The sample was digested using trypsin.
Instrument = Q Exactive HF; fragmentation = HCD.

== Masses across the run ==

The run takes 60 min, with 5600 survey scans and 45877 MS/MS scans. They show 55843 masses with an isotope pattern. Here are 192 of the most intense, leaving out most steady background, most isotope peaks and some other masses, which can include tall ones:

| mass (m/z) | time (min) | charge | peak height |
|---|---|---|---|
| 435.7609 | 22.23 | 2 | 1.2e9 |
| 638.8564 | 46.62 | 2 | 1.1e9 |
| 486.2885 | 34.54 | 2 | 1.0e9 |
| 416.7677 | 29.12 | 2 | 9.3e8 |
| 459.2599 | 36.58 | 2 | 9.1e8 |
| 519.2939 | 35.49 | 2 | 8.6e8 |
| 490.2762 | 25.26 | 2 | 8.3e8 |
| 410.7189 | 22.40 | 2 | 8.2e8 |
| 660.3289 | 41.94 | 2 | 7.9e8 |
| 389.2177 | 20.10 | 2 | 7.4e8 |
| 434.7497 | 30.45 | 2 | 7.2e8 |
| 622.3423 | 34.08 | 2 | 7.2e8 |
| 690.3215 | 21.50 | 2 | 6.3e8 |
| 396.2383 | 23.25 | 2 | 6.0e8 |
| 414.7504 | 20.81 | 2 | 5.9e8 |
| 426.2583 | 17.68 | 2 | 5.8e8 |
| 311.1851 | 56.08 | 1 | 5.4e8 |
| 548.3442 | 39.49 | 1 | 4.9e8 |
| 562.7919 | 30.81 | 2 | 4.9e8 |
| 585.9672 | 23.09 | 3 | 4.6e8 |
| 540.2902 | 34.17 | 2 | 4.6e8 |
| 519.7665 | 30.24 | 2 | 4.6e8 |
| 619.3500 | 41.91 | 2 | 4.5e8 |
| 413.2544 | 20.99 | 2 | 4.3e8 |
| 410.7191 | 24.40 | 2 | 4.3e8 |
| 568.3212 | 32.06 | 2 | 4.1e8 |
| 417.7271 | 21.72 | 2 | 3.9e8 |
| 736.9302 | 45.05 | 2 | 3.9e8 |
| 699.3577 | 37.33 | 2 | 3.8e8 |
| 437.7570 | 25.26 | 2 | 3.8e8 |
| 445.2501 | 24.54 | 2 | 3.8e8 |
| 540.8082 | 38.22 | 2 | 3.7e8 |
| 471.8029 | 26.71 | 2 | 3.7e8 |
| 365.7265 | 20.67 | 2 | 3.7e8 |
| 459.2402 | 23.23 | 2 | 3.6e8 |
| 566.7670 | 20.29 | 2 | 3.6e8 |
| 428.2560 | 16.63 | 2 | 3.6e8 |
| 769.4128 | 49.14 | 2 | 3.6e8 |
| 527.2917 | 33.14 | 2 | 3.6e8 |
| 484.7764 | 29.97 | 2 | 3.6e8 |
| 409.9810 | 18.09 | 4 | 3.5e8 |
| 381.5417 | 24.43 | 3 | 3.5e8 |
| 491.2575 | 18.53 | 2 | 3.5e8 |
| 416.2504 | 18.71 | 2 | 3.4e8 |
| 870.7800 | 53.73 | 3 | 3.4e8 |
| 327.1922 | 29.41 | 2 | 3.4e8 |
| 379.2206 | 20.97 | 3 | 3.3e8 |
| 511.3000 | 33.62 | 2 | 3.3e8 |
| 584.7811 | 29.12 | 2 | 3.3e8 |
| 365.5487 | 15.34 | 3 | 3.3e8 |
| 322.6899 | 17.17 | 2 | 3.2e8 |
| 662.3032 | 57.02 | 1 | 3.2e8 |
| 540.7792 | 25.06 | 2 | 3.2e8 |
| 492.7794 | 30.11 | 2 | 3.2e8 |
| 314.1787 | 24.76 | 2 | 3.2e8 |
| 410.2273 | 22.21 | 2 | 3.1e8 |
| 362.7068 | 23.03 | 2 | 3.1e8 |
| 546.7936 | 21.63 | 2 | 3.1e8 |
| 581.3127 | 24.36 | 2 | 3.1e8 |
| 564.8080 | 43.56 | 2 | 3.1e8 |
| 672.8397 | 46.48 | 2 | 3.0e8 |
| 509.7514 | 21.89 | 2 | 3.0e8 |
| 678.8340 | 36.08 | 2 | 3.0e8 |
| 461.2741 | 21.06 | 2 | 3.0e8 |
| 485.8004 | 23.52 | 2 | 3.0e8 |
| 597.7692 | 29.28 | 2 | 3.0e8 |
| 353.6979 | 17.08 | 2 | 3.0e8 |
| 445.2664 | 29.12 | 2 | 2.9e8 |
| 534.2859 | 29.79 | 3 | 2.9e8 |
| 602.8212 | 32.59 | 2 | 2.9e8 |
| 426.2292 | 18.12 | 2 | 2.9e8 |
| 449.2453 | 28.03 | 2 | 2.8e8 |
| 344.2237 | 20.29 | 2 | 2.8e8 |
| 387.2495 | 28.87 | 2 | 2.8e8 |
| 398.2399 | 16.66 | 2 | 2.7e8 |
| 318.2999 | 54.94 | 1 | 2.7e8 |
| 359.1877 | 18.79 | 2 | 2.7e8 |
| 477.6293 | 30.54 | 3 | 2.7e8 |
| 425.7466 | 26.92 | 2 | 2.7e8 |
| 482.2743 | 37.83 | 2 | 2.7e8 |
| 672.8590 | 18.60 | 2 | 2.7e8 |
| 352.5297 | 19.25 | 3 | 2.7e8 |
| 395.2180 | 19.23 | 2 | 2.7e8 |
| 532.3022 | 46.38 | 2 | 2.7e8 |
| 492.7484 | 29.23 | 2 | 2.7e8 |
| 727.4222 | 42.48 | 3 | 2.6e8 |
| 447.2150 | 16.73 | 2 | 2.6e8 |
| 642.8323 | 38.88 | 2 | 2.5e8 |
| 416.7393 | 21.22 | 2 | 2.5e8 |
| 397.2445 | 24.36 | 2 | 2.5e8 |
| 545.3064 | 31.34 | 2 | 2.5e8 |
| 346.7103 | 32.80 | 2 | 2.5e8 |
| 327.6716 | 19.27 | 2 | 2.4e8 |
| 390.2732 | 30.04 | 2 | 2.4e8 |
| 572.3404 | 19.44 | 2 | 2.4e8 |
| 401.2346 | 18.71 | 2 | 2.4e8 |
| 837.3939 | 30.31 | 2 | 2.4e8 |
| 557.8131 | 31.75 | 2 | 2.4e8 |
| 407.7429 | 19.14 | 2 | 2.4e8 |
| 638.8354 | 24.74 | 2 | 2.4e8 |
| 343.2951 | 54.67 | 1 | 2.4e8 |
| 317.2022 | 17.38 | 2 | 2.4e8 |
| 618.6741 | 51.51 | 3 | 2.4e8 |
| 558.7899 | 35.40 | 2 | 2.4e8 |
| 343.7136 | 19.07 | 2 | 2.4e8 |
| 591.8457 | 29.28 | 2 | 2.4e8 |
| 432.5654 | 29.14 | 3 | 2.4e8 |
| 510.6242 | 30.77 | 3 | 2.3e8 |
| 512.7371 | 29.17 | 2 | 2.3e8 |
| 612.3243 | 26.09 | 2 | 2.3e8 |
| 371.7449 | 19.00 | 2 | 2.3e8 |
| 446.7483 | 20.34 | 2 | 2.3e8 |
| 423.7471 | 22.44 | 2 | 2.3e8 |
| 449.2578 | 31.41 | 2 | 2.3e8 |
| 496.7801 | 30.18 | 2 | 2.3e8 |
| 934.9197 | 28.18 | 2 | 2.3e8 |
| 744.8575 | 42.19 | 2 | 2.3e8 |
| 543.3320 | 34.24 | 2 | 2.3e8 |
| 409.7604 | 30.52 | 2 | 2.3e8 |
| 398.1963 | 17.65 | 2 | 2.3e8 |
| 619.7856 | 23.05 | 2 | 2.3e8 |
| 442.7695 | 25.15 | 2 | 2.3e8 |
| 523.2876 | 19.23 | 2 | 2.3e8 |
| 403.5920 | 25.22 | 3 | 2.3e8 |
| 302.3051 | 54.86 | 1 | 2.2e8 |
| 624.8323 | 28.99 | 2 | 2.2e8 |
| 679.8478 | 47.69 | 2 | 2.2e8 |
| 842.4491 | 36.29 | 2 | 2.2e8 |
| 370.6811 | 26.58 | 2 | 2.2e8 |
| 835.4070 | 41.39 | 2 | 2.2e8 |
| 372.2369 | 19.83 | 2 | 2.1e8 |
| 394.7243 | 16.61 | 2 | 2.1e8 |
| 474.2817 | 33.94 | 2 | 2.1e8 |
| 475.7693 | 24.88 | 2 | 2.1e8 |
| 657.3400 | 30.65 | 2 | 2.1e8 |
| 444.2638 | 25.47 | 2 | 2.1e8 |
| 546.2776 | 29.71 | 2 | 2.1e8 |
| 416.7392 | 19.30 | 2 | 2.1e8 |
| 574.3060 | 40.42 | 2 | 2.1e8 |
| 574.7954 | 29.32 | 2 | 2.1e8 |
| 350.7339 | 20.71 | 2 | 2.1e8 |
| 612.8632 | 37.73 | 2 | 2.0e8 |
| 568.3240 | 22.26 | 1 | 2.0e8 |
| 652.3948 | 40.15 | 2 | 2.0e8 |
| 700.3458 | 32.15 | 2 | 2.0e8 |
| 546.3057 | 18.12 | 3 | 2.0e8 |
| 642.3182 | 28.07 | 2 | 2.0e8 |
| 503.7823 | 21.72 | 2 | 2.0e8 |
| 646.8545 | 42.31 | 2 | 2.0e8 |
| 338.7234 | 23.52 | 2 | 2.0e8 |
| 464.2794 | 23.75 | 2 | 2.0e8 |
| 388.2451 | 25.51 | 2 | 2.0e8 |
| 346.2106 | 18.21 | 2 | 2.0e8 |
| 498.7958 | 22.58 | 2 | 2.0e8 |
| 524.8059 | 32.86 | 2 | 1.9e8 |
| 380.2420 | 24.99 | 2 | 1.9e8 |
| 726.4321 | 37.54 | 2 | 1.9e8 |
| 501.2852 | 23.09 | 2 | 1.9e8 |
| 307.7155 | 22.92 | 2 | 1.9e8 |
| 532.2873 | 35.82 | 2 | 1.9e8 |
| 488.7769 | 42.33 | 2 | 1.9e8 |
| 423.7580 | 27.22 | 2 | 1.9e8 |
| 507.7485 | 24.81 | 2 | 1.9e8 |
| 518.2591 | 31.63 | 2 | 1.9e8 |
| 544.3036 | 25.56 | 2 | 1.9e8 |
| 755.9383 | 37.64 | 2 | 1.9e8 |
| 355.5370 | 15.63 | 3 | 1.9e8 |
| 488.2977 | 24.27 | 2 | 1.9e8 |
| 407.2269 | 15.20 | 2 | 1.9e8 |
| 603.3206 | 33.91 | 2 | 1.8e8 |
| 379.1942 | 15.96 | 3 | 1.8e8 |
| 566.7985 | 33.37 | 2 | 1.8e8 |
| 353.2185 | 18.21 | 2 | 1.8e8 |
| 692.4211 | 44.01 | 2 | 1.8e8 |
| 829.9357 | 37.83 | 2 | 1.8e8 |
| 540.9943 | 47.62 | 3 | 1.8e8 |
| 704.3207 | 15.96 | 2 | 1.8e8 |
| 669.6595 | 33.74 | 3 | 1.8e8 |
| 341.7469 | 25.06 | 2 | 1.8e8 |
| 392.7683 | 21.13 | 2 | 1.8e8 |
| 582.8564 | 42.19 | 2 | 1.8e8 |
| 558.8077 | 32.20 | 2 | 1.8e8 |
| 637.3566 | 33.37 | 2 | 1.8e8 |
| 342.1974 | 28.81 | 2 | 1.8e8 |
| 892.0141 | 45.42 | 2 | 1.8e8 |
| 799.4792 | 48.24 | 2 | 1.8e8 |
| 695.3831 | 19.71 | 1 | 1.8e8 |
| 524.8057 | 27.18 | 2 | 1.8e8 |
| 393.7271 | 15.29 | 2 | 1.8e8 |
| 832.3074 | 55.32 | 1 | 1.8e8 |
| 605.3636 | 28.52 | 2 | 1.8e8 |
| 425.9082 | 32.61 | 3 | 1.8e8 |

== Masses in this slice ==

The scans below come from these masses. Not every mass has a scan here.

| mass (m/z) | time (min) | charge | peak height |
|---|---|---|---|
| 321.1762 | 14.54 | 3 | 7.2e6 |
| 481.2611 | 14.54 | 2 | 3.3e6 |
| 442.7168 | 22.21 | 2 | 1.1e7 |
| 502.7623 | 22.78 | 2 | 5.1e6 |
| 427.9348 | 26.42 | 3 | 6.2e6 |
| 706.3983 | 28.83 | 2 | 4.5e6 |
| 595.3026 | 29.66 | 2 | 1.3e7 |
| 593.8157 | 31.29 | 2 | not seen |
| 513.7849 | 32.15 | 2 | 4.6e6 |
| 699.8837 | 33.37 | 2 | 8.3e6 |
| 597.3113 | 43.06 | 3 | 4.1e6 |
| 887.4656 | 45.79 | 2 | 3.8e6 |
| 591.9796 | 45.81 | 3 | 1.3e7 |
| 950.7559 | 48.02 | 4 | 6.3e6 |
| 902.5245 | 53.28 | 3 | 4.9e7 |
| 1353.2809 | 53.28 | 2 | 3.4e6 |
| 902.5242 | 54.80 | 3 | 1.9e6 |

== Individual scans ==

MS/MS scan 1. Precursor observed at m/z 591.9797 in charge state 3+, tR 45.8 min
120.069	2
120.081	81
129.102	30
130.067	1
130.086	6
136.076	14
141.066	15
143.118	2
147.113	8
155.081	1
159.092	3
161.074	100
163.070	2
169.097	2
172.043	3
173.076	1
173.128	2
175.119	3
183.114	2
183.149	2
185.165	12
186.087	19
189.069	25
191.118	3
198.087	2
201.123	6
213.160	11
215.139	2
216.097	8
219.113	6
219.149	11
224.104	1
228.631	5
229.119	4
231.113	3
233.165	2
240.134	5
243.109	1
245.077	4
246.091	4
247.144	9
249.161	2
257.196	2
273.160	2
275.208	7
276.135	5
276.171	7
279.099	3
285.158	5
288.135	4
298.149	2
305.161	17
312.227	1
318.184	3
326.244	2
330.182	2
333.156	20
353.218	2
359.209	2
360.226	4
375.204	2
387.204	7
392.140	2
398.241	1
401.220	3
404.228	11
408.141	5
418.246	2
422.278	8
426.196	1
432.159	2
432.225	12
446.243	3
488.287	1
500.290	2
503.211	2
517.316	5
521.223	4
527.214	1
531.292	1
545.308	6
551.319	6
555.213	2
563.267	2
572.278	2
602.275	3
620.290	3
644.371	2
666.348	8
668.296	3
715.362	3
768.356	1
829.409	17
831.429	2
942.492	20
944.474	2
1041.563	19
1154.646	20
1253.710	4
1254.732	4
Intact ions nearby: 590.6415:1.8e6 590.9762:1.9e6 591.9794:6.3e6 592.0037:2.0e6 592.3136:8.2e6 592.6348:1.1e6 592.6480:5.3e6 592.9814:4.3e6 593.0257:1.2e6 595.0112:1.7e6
ID: GMGGAFVLVLYDEFKK [99%]
Peak identities:
  120.081 immonium F
  129.102 y1-H2O
  130.086 y1-NH3
  136.076 immonium Y
  147.113 y1
  161.074 a2
  185.165 internal-VL-CO
  186.087 internal-GGA
  189.069 b2
  191.118 internal-AF-CO
  213.160 internal-VL
  219.113 internal-AF
  219.149 internal-FV-CO
  245.077 internal-DE
  246.091 b3
  247.144 internal-FV
  257.196 y2-H2O
  275.208 y2
  276.135 internal-GAF
  276.171 internal-FK
  279.099 internal-YD
  312.227 internal-VLV
  318.184 internal-AFV
  326.244 internal-LVL
  333.156 internal-GGAF
  360.226 internal-FVL
  375.204 internal-GAFV
  408.141 internal-YDE
  422.278 y3
  503.211 b6-H2O
  521.223 b6
  551.319 y4
  555.213 internal-YDEF
  602.275 b7-H2O
  620.290 b7
  666.348 y5
  715.362 b8-H2O
  829.409 y6
  942.492 y7
  1041.563 y8
  1154.646 y9
  1253.710 y10

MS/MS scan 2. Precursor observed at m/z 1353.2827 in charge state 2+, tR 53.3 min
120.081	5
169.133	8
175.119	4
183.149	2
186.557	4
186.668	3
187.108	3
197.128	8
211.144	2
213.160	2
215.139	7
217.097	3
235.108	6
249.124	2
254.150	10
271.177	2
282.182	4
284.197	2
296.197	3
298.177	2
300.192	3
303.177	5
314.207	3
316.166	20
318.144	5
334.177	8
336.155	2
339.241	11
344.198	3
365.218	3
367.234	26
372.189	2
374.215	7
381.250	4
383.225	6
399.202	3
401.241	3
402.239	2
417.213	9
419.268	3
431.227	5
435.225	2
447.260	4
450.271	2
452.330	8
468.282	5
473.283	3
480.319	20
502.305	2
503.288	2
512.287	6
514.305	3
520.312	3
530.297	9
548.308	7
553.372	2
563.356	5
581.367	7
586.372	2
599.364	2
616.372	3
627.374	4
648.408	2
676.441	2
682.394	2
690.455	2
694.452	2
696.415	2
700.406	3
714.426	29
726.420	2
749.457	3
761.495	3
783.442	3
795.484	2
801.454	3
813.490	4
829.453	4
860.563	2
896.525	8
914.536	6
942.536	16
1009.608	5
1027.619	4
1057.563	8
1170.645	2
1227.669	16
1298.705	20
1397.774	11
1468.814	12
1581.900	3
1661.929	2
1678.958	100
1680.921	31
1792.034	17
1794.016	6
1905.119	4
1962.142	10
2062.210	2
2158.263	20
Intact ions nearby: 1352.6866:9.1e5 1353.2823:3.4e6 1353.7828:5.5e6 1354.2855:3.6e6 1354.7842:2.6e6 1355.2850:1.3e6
ID: FSVLTPVGLLPIAVAGIDIDQLVAGAR [99%]
Peak identities:
  120.081 immonium F
  169.133 internal-PV-CO
  175.119 y1
  183.149 internal-LP-CO
  187.108 internal-SV
  197.128 internal-PV
  211.144 internal-LP
  213.160 internal-VL
  215.139 internal-LT
  217.097 b2-H2O
  235.108 b2
  254.150 internal-PVG
  282.182 internal-PIA
  284.197 internal-GLL
  296.197 internal-VLT-H2O
  298.177 internal-TPV
  300.192 internal-SVL
  303.177 y3
  314.207 internal-VLT
  316.166 b3-H2O
  334.177 b3
  367.234 internal-PVGL
  374.215 y4
  381.250 internal-GLLP
  401.241 internal-SVLT
  419.268 a4
  447.260 b4
  473.283 y5
  480.319 internal-PVGLL
  520.312 a5
  530.297 b5-H2O
  548.308 b5
  586.372 y6
  714.426 y7
  726.420 b7-H2O
  783.442 b8-H2O
  801.454 b8
  829.453 y8
  896.525 y18²⁺
  914.536 b9
  942.536 y9
  1009.608 b10-H2O
  1027.619 b10
  1057.563 y10
  1170.645 y11
  1227.669 y12
  1298.705 y13
  1397.774 y14
  1468.814 y15
  1581.900 y16
  1661.929 y17-NH3
  1678.958 y17
  1792.034 y18
  1905.119 y19
  1962.142 y20
  2158.263 y22

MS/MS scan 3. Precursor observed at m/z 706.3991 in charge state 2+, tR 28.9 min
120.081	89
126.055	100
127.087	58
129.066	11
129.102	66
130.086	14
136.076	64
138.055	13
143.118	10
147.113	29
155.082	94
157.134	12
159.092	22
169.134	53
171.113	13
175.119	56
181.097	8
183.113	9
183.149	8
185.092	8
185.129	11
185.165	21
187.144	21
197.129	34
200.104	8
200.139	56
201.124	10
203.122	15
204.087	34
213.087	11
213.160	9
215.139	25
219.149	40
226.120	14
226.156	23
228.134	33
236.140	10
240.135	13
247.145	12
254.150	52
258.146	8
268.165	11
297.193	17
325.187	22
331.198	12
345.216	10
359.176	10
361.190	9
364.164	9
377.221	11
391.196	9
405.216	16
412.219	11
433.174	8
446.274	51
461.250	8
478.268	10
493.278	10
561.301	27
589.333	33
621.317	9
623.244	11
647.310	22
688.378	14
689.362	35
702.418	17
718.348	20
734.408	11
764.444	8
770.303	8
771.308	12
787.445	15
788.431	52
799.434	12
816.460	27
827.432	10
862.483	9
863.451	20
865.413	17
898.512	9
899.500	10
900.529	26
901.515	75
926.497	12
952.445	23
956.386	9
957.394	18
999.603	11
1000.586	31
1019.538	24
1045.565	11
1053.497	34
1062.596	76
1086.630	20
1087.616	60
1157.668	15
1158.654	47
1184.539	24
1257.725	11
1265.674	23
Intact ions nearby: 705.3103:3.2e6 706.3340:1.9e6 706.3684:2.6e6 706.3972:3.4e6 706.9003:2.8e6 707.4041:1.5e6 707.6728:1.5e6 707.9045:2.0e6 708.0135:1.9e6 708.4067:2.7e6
ID: GPVASVLVQN[Deamidated]GTLR [99%]
Peak identities:
  127.087 a2
  155.082 b2
  175.119 y1
  226.156 a3
  236.140 b3-H2O
  240.135 internal-VAS-H2O
  254.150 b3
  258.146 internal-VAS
  268.165 internal-PVA
  297.193 a4
  325.187 b4
  412.219 b5
  446.274 y4
  493.278 b6-H2O
  561.301 y5
  689.362 y6
  788.431 y7
  901.515 y8
  1000.586 y9
  1087.616 y10
  1158.654 y11
  1257.725 y12

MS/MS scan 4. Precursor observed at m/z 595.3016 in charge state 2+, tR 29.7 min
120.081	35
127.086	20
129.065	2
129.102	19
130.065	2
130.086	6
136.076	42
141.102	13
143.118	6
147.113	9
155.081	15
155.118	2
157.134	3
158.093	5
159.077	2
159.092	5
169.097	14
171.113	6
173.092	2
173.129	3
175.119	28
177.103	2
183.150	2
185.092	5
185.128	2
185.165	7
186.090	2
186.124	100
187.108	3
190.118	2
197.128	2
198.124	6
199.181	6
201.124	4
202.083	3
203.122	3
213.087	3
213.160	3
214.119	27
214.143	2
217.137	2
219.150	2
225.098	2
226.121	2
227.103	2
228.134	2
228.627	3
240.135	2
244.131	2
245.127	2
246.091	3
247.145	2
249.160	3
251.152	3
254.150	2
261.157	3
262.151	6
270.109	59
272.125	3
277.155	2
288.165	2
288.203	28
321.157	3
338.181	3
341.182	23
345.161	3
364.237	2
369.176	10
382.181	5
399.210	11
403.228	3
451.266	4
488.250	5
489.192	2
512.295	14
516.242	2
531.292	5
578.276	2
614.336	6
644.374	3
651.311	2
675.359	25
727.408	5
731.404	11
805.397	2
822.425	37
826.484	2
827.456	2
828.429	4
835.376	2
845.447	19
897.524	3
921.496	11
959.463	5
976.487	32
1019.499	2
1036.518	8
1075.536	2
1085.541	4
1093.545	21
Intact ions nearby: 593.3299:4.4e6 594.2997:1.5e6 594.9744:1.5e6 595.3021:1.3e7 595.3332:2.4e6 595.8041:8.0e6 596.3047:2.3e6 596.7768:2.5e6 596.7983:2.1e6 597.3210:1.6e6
ID: NVMNSLQDLR [99%]
Peak identities:
  158.093 y1-NH3
  175.119 y1
  186.124 a2
  214.119 b2
  288.203 y2
  345.161 b3
  403.228 y3
  531.292 y4
  644.374 y5
  731.404 y6
  845.447 y7
  959.463 y8-NH3
  976.487 y8

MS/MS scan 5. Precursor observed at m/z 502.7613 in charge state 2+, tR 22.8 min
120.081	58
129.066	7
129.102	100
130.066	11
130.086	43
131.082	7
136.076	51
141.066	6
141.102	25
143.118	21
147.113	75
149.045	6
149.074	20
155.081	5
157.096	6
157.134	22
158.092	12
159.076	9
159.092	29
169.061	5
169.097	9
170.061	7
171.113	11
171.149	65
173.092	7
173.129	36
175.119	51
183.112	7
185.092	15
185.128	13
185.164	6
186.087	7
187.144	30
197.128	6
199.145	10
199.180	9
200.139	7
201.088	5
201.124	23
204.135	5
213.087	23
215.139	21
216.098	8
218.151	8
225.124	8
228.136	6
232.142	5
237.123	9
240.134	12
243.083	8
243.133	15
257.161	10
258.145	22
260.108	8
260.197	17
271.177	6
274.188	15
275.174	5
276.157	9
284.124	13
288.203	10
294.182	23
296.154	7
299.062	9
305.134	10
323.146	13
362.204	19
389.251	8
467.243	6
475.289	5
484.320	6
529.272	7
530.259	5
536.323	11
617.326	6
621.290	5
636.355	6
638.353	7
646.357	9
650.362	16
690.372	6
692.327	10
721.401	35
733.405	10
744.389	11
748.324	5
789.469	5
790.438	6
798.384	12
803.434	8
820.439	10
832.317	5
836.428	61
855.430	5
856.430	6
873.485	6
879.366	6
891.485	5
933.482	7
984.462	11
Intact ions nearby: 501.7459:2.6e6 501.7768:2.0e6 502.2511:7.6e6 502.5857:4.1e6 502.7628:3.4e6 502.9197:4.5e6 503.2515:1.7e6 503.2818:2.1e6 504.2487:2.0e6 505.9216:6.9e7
ID: APDANFTIR [99%]
Peak identities:
  120.081 immonium F
  141.102 a2
  158.092 y1-NH3
  169.097 b2
  175.119 y1
  271.177 y2-NH3
  284.124 b3
  288.203 y2
  389.251 y3
  467.243 y8²⁺
  536.323 y4
  650.362 y5
  721.401 y6
  836.428 y7
  933.482 y8

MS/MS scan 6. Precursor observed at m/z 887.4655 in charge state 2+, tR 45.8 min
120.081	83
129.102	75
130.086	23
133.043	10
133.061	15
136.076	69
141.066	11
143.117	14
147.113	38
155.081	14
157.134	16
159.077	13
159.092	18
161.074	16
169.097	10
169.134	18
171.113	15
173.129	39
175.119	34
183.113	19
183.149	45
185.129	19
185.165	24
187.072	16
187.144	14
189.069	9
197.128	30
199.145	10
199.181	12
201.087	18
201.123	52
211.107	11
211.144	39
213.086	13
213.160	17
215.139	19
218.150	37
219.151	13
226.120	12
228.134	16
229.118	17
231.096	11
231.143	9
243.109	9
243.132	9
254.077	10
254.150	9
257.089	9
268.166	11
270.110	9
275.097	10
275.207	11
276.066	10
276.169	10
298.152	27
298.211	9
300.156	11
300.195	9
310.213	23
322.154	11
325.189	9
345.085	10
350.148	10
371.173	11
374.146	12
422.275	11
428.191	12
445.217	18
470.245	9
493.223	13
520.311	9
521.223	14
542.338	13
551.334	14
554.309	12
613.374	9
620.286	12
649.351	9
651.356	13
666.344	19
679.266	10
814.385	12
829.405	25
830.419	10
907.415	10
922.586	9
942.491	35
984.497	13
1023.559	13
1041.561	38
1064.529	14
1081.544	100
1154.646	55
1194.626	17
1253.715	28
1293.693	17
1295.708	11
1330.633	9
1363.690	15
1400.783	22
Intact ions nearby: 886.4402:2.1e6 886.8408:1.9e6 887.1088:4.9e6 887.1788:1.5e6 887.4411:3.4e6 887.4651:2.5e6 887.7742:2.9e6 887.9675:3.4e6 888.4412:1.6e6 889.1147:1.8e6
Same neutral mass as scan 1, at another charge and at about the same time. Recurring here: that scan's y2, y3, y5, y6, y7, y8, y9 and y10.
ID: GMGGAFVLVLYDEFKK [99%]
Peak identities:
  120.081 immonium F
  129.102 y1-H2O
  130.086 y1-NH3
  136.076 immonium Y
  147.113 y1
  161.074 a2
  189.069 b2
  275.207 y2
  374.146 b5
  422.275 y3
  493.223 a6
  521.223 b6
  620.286 b7
  666.344 y5
  829.405 y6
  942.491 y7
  1023.559 y8-H2O
  1041.561 y8
  1154.646 y9
  1253.715 y10
  1400.783 y11

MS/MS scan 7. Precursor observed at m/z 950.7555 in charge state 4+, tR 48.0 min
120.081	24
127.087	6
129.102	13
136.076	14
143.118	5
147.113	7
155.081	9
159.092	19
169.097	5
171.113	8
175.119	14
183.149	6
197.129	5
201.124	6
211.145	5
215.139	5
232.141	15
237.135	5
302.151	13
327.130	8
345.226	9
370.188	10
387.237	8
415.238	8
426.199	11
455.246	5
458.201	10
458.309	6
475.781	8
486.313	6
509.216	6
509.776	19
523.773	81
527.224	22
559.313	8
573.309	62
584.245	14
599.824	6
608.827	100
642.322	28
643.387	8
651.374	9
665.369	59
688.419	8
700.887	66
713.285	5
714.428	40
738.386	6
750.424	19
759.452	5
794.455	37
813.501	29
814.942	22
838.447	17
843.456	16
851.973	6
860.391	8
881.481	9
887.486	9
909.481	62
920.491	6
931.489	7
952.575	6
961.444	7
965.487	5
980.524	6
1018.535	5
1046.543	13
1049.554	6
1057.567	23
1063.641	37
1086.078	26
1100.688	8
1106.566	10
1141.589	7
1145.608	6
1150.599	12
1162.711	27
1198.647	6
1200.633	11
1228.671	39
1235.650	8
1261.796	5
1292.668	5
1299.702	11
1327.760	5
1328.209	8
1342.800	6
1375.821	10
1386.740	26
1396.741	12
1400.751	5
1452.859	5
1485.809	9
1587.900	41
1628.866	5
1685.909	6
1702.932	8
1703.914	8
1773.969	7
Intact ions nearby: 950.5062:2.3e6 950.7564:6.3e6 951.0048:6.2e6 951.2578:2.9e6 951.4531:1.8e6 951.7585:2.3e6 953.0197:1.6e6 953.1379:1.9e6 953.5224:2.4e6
ID: ARDDALPVAHVALAVEGPGWADPDNVVLHVANAIIGR picked at isotope +1 [99%]
Peak identities:
  127.087 internal-GP-CO
  143.118 internal-VA-CO
  155.081 internal-GP
  159.092 immonium W
  171.113 internal-VA
  175.119 y1
  183.149 internal-LP-CO
  197.129 internal-PV
  211.145 internal-LP
  232.141 y2
  237.135 internal-HV
  327.130 internal-PDN
  345.226 y3
  370.188 b7²⁺
  426.199 internal-PDNV
  455.246 b9²⁺
  458.201 b4
  458.309 y4
  475.781 y9²⁺
  523.773 b10²⁺
  527.224 internal-PGWAD
  573.309 b11²⁺
  599.824 b12-H2O²⁺
  608.827 b12²⁺
  642.322 b6
  643.387 y6
  665.369 b13²⁺
  688.419 y13²⁺
  700.887 b14²⁺
  714.428 y7
  750.424 b15²⁺
  794.455 y15²⁺
  813.501 y8
  814.942 b16²⁺
  838.447 b8
  843.456 b17²⁺
  851.973 y16²⁺
  881.481 a9
  887.486 y17²⁺
  909.481 b9
  920.491 b19²⁺
  980.524 y18²⁺
  1046.543 b10
  1057.567 y20²⁺
  1063.641 y10
  1086.078 y21²⁺
  1106.566 b22²⁺
  1141.589 y22-H2O²⁺
  1145.608 b11
  1150.599 y22²⁺
  1162.711 y11
  1198.647 b12-H2O
  1235.650 y24²⁺
  1375.821 y13
  1587.900 y15
  1628.866 b16
  1685.909 b17
  1702.932 y16
  1773.969 y17

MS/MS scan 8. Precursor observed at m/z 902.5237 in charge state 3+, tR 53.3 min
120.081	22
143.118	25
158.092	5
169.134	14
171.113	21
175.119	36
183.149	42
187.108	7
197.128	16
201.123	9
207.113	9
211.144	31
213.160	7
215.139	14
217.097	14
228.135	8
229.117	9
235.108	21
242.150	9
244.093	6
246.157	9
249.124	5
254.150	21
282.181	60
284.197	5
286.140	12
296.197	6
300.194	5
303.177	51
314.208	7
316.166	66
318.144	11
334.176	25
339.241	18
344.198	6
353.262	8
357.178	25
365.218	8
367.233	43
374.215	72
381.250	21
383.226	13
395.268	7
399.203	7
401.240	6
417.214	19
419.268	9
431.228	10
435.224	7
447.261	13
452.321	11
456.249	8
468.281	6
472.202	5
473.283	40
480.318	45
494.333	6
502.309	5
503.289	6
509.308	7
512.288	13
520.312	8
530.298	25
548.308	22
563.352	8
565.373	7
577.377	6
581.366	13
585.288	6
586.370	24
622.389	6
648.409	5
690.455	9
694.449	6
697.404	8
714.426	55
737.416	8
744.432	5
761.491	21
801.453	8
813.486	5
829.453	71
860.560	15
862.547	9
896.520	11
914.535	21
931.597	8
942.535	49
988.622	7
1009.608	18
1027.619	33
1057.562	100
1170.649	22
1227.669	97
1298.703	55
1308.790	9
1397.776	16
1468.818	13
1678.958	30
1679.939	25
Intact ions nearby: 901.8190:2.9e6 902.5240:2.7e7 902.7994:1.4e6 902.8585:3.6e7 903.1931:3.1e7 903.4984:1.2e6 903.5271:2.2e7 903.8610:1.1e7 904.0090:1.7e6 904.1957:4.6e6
The same neutral mass as scan 2, at another charge and at about the same time. Recurring here: that scan's y10, y11, y12, y13, y14, y15, y17 and y18²⁺.
ID: FSVLTPVGLLPIAVAGIDIDQLVAGAR [99%]
Peak identities:
  120.081 immonium F
  143.118 internal-GL-CO
  158.092 y1-NH3
  169.134 internal-PV-CO
  171.113 internal-GL
  175.119 y1
  183.149 internal-LP-CO
  187.108 internal-SV
  197.128 internal-PV
  201.123 internal-ID-CO
  207.113 a2
  211.144 internal-LP
  213.160 internal-VL
  215.139 internal-LT
  217.097 b2-H2O
  228.135 internal-VAG
  229.117 internal-ID
  235.108 b2
  242.150 internal-QL
  244.093 internal-DQ
  246.157 y2
  254.150 internal-PVG
  282.181 internal-PIA
  284.197 internal-GLL
  286.140 internal-GID
  296.197 internal-VLT-H2O
  300.194 internal-SVL
  303.177 y3
  314.208 internal-VLT
  316.166 b3-H2O
  334.176 b3
  357.178 internal-IDQ
  367.233 internal-PVGL
  374.215 y4
  381.250 internal-GLLP
  395.268 internal-LPIA
  401.240 internal-SVLT
  419.268 a4
  447.261 b4
  456.249 internal-DQLV
  472.202 internal-DIDQ
  473.283 y5
  480.318 internal-PVGLL
  509.308 internal-PIAVAG
  520.312 a5
  530.298 b5-H2O
  548.308 b5
  586.370 y6
  697.404 y7-NH3
  714.426 y7
  744.432 b7
  801.453 b8
  829.453 y8
  896.520 y18²⁺
  914.535 b9
  942.535 y9
  1009.608 b10-H2O
  1027.619 b10
  1057.562 y10
  1170.649 y11
  1227.669 y12
  1298.703 y13
  1308.790 b13
  1397.776 y14
  1468.818 y15
  1678.958 y17

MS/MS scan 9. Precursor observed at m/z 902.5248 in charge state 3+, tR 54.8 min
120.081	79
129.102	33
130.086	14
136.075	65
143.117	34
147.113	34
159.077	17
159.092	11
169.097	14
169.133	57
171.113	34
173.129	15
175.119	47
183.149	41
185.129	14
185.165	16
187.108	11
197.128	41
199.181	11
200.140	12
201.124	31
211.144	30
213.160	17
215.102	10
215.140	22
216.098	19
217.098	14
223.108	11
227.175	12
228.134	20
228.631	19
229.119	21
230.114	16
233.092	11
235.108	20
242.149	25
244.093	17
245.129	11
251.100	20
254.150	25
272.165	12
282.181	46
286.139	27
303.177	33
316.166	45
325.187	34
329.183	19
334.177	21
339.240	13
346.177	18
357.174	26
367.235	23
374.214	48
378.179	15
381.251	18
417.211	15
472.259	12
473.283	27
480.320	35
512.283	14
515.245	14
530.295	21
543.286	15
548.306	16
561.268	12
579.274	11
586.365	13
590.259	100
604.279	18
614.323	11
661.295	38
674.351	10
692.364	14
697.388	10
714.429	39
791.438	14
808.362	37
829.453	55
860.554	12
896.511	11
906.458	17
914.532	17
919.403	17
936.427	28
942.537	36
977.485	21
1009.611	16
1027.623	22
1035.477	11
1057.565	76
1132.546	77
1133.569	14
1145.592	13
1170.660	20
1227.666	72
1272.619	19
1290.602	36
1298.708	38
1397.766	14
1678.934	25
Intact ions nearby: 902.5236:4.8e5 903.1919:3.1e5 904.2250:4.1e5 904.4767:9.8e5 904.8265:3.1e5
The same neutral mass as scan 2, at another charge, but 2 min later. Shared peaks include that scan's y9, y10, y11, y12, y13, y14, y17 and y18²⁺.
ID: FSVLTPVGLLPIAVAGIDIDQLVAGAR [99%]
Peak identities:
  120.081 immonium F
  175.119 y1
  217.098 b2-H2O
  228.134 internal-VAG
  228.631 y5-NH3²⁺
  235.108 b2
  242.149 internal-AVA
  254.150 internal-PVG
  282.181 internal-PIA
  286.139 internal-GID
  303.177 y3
  316.166 b3-H2O
  334.177 b3
  357.174 internal-IDQ
  367.235 internal-PVGL
  374.214 y4
  381.251 internal-GLLP
  473.283 y5
  480.320 internal-PVGLL
  530.295 b5-H2O
  548.306 b5
  586.365 y6
  697.388 y7-NH3
  714.429 y7
  829.453 y8
  896.511 y18²⁺
  914.532 b9
  942.537 y9
  1009.611 b10-H2O
  1027.623 b10
  1057.565 y10
  1170.660 y11
  1227.666 y12
  1298.708 y13
  1397.766 y14
  1678.934 y17

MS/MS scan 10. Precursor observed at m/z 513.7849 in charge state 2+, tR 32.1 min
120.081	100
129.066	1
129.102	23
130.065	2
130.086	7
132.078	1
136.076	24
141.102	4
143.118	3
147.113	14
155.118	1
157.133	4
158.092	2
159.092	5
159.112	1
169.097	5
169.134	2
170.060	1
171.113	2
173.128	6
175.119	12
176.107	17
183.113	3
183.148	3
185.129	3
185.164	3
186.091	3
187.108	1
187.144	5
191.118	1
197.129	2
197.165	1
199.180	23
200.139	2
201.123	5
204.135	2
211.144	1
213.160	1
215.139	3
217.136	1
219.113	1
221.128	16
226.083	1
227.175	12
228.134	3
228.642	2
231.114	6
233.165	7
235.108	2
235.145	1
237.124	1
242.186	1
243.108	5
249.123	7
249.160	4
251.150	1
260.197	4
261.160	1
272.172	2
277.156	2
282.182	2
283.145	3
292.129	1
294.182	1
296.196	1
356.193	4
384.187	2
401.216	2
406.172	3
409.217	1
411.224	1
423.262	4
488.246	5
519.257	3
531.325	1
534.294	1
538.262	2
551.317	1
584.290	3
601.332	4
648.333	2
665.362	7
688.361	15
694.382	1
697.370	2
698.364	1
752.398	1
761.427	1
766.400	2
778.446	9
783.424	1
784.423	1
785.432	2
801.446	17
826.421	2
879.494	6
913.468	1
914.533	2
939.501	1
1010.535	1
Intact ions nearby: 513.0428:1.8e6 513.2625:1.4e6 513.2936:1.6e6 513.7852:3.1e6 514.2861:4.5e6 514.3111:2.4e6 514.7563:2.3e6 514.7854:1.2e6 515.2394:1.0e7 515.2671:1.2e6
ID: FTLNQYLK [98%]
Peak identities:
  120.081 immonium F
  129.102 y1-H2O
  130.086 y1-NH3
  136.076 immonium Y
  147.113 y1
  187.144 internal-TL-CO
  197.129 internal-TL-H2O
  200.139 internal-LN-CO
  215.139 internal-TL
  221.128 a2
  228.134 internal-LN
  231.114 b2-H2O
  242.186 y2-H2O
  243.108 internal-NQ
  249.123 b2
  249.160 internal-YL-CO
  260.197 y2
  277.156 internal-YL
  292.129 internal-QY
  356.193 internal-LNQ
  406.172 internal-NQY
  423.262 y3
  519.257 internal-LNQY
  534.294 y4-NH3
  551.317 y4
  648.333 y5-NH3
  665.362 y5
  761.427 y6-NH3
  778.446 y6
  879.494 y7

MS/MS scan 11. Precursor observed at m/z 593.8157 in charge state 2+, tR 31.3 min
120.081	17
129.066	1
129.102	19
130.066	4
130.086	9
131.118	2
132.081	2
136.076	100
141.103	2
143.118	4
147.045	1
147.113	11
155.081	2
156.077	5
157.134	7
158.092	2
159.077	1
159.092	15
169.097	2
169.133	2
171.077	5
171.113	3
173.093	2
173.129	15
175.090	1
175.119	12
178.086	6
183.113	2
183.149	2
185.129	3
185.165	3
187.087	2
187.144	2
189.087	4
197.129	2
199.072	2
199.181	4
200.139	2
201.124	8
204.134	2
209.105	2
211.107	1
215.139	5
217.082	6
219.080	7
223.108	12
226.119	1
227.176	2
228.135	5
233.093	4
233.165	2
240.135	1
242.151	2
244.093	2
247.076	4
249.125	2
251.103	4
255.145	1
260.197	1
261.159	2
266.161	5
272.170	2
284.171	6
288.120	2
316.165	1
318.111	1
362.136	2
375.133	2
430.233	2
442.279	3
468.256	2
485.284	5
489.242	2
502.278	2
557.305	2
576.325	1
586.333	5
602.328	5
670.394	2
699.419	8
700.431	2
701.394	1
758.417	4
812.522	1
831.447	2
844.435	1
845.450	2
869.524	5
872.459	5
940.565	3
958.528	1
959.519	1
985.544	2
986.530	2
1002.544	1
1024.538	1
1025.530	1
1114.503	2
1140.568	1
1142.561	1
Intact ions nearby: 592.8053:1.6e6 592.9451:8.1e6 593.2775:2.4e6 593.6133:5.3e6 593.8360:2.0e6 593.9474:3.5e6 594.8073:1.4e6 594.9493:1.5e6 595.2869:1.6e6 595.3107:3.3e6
ID: DMAGLLTPAAAR [90%]
Peak identities:
  158.092 y1-NH3
  175.119 y1
  219.080 a2
  247.076 b2
  318.111 b3
  375.133 b4
  468.256 y5-NH3
  485.284 y5
  586.333 y6
  699.419 y7
  869.524 y9
  940.565 y10

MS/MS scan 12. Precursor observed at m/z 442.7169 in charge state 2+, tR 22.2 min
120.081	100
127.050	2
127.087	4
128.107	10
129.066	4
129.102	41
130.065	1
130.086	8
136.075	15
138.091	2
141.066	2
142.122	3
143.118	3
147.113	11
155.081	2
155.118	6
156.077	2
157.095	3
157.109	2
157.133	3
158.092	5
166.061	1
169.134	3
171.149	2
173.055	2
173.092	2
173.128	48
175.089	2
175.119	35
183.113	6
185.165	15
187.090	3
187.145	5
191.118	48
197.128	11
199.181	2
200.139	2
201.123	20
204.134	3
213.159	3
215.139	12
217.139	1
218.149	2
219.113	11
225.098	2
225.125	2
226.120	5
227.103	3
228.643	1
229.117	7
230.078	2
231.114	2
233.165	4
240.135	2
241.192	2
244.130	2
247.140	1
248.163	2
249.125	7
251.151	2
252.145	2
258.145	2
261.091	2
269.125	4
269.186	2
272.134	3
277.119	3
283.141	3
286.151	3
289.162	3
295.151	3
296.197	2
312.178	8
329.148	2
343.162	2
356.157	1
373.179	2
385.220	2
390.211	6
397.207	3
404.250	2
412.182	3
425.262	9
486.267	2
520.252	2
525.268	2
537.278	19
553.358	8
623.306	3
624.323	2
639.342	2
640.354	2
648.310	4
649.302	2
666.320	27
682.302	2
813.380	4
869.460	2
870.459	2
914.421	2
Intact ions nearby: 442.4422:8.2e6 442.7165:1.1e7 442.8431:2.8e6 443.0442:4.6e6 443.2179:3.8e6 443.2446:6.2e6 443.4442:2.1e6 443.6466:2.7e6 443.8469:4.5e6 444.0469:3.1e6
ID: AFEFTNR [99%]
Peak identities:
  120.081 immonium F
  157.109 y1-H2O
  158.092 y1-NH3
  175.119 y1
  191.118 a2
  219.113 b2
  231.114 internal-FT-H2O
  249.125 internal-FT
  272.134 y2-NH3
  277.119 internal-FE
  289.162 y2
  373.179 y3-NH3
  390.211 y3
  520.252 y4-NH3
  537.278 y4
  648.310 y5-H2O
  666.320 y5
  813.380 y6

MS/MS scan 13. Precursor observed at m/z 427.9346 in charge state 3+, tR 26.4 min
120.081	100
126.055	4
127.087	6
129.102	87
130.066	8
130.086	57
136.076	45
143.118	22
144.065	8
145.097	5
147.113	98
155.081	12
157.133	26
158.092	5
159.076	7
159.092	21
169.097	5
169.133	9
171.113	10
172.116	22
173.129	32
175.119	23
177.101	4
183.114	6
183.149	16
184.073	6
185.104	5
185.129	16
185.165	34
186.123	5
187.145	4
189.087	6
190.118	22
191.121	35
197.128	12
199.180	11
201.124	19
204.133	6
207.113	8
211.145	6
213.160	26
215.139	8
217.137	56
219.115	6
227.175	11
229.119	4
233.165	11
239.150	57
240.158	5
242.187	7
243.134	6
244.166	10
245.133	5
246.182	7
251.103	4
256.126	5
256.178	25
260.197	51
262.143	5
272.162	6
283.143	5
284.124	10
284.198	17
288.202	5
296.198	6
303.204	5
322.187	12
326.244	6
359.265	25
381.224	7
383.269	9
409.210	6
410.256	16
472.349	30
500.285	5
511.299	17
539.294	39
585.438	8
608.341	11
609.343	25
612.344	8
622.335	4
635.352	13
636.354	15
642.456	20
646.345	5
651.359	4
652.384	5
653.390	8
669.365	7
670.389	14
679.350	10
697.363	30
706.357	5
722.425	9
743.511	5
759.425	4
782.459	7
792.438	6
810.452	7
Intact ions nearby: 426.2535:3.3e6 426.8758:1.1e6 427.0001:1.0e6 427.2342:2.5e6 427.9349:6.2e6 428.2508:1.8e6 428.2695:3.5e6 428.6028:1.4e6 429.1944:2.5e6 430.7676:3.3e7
ID: VRPGETGLLVIK [99%]
Peak identities:
  120.081 b2-NH3²⁺
  129.102 y1-H2O
  130.086 y1-NH3
  147.113 y1
  239.150 b2-NH3
  242.187 y2-H2O
  256.178 b2
  260.197 y2
  272.162 internal-TGL
  284.124 internal-PGE
  284.198 internal-GLL
  326.244 internal-LLV
  359.265 y3
  383.269 internal-GLLV
  410.256 b4
  472.349 y4
  511.299 a5
  539.294 b5
  585.438 y5
  622.335 b6-H2O
  642.456 y6
  669.365 a7
  679.350 b7-H2O
  697.363 b7
  743.511 y7
  792.438 b8-H2O
  810.452 b8

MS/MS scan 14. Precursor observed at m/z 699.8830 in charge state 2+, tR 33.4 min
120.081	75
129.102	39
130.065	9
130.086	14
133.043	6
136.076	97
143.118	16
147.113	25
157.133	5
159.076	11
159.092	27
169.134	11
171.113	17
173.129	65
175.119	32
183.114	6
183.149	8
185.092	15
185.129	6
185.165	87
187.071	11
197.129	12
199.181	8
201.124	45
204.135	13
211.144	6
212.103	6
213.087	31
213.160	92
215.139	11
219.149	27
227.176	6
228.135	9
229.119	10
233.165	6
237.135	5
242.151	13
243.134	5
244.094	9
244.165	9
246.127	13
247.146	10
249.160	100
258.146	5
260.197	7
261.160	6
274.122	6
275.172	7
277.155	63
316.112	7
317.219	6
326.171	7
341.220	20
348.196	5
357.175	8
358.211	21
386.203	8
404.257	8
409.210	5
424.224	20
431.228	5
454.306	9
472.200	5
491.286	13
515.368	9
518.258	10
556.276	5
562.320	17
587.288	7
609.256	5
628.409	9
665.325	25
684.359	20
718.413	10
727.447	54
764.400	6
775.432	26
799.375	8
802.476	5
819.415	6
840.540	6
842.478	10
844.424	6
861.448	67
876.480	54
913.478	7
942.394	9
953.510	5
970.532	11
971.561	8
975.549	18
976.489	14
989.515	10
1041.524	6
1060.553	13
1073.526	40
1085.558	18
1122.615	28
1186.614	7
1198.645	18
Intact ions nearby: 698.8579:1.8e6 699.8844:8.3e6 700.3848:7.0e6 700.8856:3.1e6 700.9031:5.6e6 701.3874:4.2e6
ID: YIFVTGGVASSLGK [99%]
Peak identities:
  120.081 immonium F
  129.102 y1-H2O
  130.086 y1-NH3
  136.076 immonium Y
  147.113 y1
  204.135 y2
  228.135 internal-GVA
  249.160 a2
  258.146 internal-VTG
  277.155 b2
  317.219 y3
  424.224 b3
  491.286 y5
  562.320 y6
  718.413 y8
  775.432 y9
  876.480 y10
  975.549 y11
  1122.615 y12

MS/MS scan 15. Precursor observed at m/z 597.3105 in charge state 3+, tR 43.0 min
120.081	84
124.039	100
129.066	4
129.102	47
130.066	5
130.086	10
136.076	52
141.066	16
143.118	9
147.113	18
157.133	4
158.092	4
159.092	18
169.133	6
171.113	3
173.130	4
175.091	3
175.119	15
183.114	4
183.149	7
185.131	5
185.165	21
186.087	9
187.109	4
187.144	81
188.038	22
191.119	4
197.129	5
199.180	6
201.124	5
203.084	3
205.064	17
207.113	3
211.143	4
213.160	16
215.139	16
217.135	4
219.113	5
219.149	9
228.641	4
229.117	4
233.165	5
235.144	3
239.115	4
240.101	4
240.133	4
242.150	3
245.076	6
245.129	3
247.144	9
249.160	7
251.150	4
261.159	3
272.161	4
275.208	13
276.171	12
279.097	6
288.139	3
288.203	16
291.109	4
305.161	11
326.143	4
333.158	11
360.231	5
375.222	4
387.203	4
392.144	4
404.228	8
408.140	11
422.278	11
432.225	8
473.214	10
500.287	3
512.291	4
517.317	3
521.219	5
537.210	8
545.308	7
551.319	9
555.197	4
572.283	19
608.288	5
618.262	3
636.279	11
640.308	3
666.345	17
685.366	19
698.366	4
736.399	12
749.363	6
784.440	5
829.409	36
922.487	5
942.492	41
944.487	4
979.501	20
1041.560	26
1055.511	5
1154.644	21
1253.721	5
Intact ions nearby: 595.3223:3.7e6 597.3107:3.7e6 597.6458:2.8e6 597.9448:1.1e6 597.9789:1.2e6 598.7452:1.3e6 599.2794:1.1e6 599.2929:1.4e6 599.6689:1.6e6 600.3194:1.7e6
Against scan 1, the neutral mass is about 15.99 Da heavier. The peaks in common include scan 1's y3, y4, y5, y6, y7, y8, y9 and y10. Moved by the same mass: that scan's b2 to 205.064, b6 to 537.210, b7 to 636.279.
ID: GM[Oxidation]GGAFVLVLYDEFKK [99%]
Peak identities:
  120.081 immonium F
  129.102 y1-H2O
  130.086 y1-NH3
  136.076 immonium Y
  141.066 b2-CH4SO
  147.113 y1
  186.087 internal-GGA
  205.064 b2
  275.208 y2
  326.143 b5-CH4SO
  333.158 internal-GGAF
  392.144 internal-DEF
  408.140 internal-YDE
  422.278 y3
  473.214 b6-CH4SO
  537.210 b6
  551.319 y4
  572.283 b7-CH4SO
  608.288 a7
  636.279 b7
  666.345 y5
  685.366 b8-CH4SO
  749.363 b8
  784.440 b9-CH4SO
  829.409 y6
  942.492 y7
  1041.560 y8
  1154.644 y9
  1253.721 y10

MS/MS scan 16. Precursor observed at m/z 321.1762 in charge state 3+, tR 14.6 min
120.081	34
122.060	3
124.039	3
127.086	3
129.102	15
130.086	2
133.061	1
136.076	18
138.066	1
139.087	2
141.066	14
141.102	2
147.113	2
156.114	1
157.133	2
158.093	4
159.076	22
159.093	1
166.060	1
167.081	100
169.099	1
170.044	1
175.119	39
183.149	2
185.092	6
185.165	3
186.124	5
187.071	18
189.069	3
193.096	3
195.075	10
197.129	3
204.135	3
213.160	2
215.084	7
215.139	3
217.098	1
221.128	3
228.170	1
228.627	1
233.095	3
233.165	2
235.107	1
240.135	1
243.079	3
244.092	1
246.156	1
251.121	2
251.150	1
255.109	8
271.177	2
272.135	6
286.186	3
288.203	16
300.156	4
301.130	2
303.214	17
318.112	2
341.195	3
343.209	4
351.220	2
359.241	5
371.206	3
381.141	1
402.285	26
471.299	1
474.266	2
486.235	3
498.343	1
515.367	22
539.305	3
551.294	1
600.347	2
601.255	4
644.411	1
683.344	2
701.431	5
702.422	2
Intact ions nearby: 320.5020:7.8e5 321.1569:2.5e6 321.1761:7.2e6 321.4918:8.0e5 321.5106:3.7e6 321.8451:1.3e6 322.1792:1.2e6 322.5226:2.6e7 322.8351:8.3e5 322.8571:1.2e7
ID: EMGEIVKR [99%]
Peak identities:
  158.093 y1-NH3
  175.119 y1
  233.095 a2
  243.079 b2-H2O
  286.186 y2-NH3
  300.156 internal-GEI
  303.214 y2
  318.112 b3
  351.220 y6²⁺
  402.285 y3
  498.343 y4-NH3
  515.367 y4
  644.411 y5
  701.431 y6
Probable second peptide in the scan: DRVDDALR [z=3] - b2 272.135, y2 288.203, y3 359.241, b3 371.206, y4 474.266, b5 601.255

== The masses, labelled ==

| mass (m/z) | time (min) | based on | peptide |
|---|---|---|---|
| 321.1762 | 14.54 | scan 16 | EMGEIVKR |
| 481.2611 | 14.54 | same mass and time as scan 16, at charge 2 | EMGEIVKR |
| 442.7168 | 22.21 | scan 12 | AFEFTNR |
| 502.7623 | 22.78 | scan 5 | APDANFTIR |
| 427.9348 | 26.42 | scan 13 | VRPGETGLLVIK |
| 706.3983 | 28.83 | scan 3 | GPVASVLVQN[Deamidated]GTLR |
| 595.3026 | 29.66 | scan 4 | NVMNSLQDLR |
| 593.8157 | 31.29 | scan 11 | DMAGLLTPAAAR |
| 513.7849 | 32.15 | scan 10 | FTLNQYLK |
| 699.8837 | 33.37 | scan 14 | YIFVTGGVASSLGK |
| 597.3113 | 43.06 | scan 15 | GM[Oxidation]GGAFVLVLYDEFKK |
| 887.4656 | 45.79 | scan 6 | GMGGAFVLVLYDEFKK |
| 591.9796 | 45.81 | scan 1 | GMGGAFVLVLYDEFKK |
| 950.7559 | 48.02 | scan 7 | ARDDALPVAHVALAVEGPGWADPDNVVLHVANAIIGR picked at isotope +1 |
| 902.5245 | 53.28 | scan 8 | FSVLTPVGLLPIAVAGIDIDQLVAGAR |
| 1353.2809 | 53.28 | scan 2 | FSVLTPVGLLPIAVAGIDIDQLVAGAR |
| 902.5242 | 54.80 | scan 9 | FSVLTPVGLLPIAVAGIDIDQLVAGAR |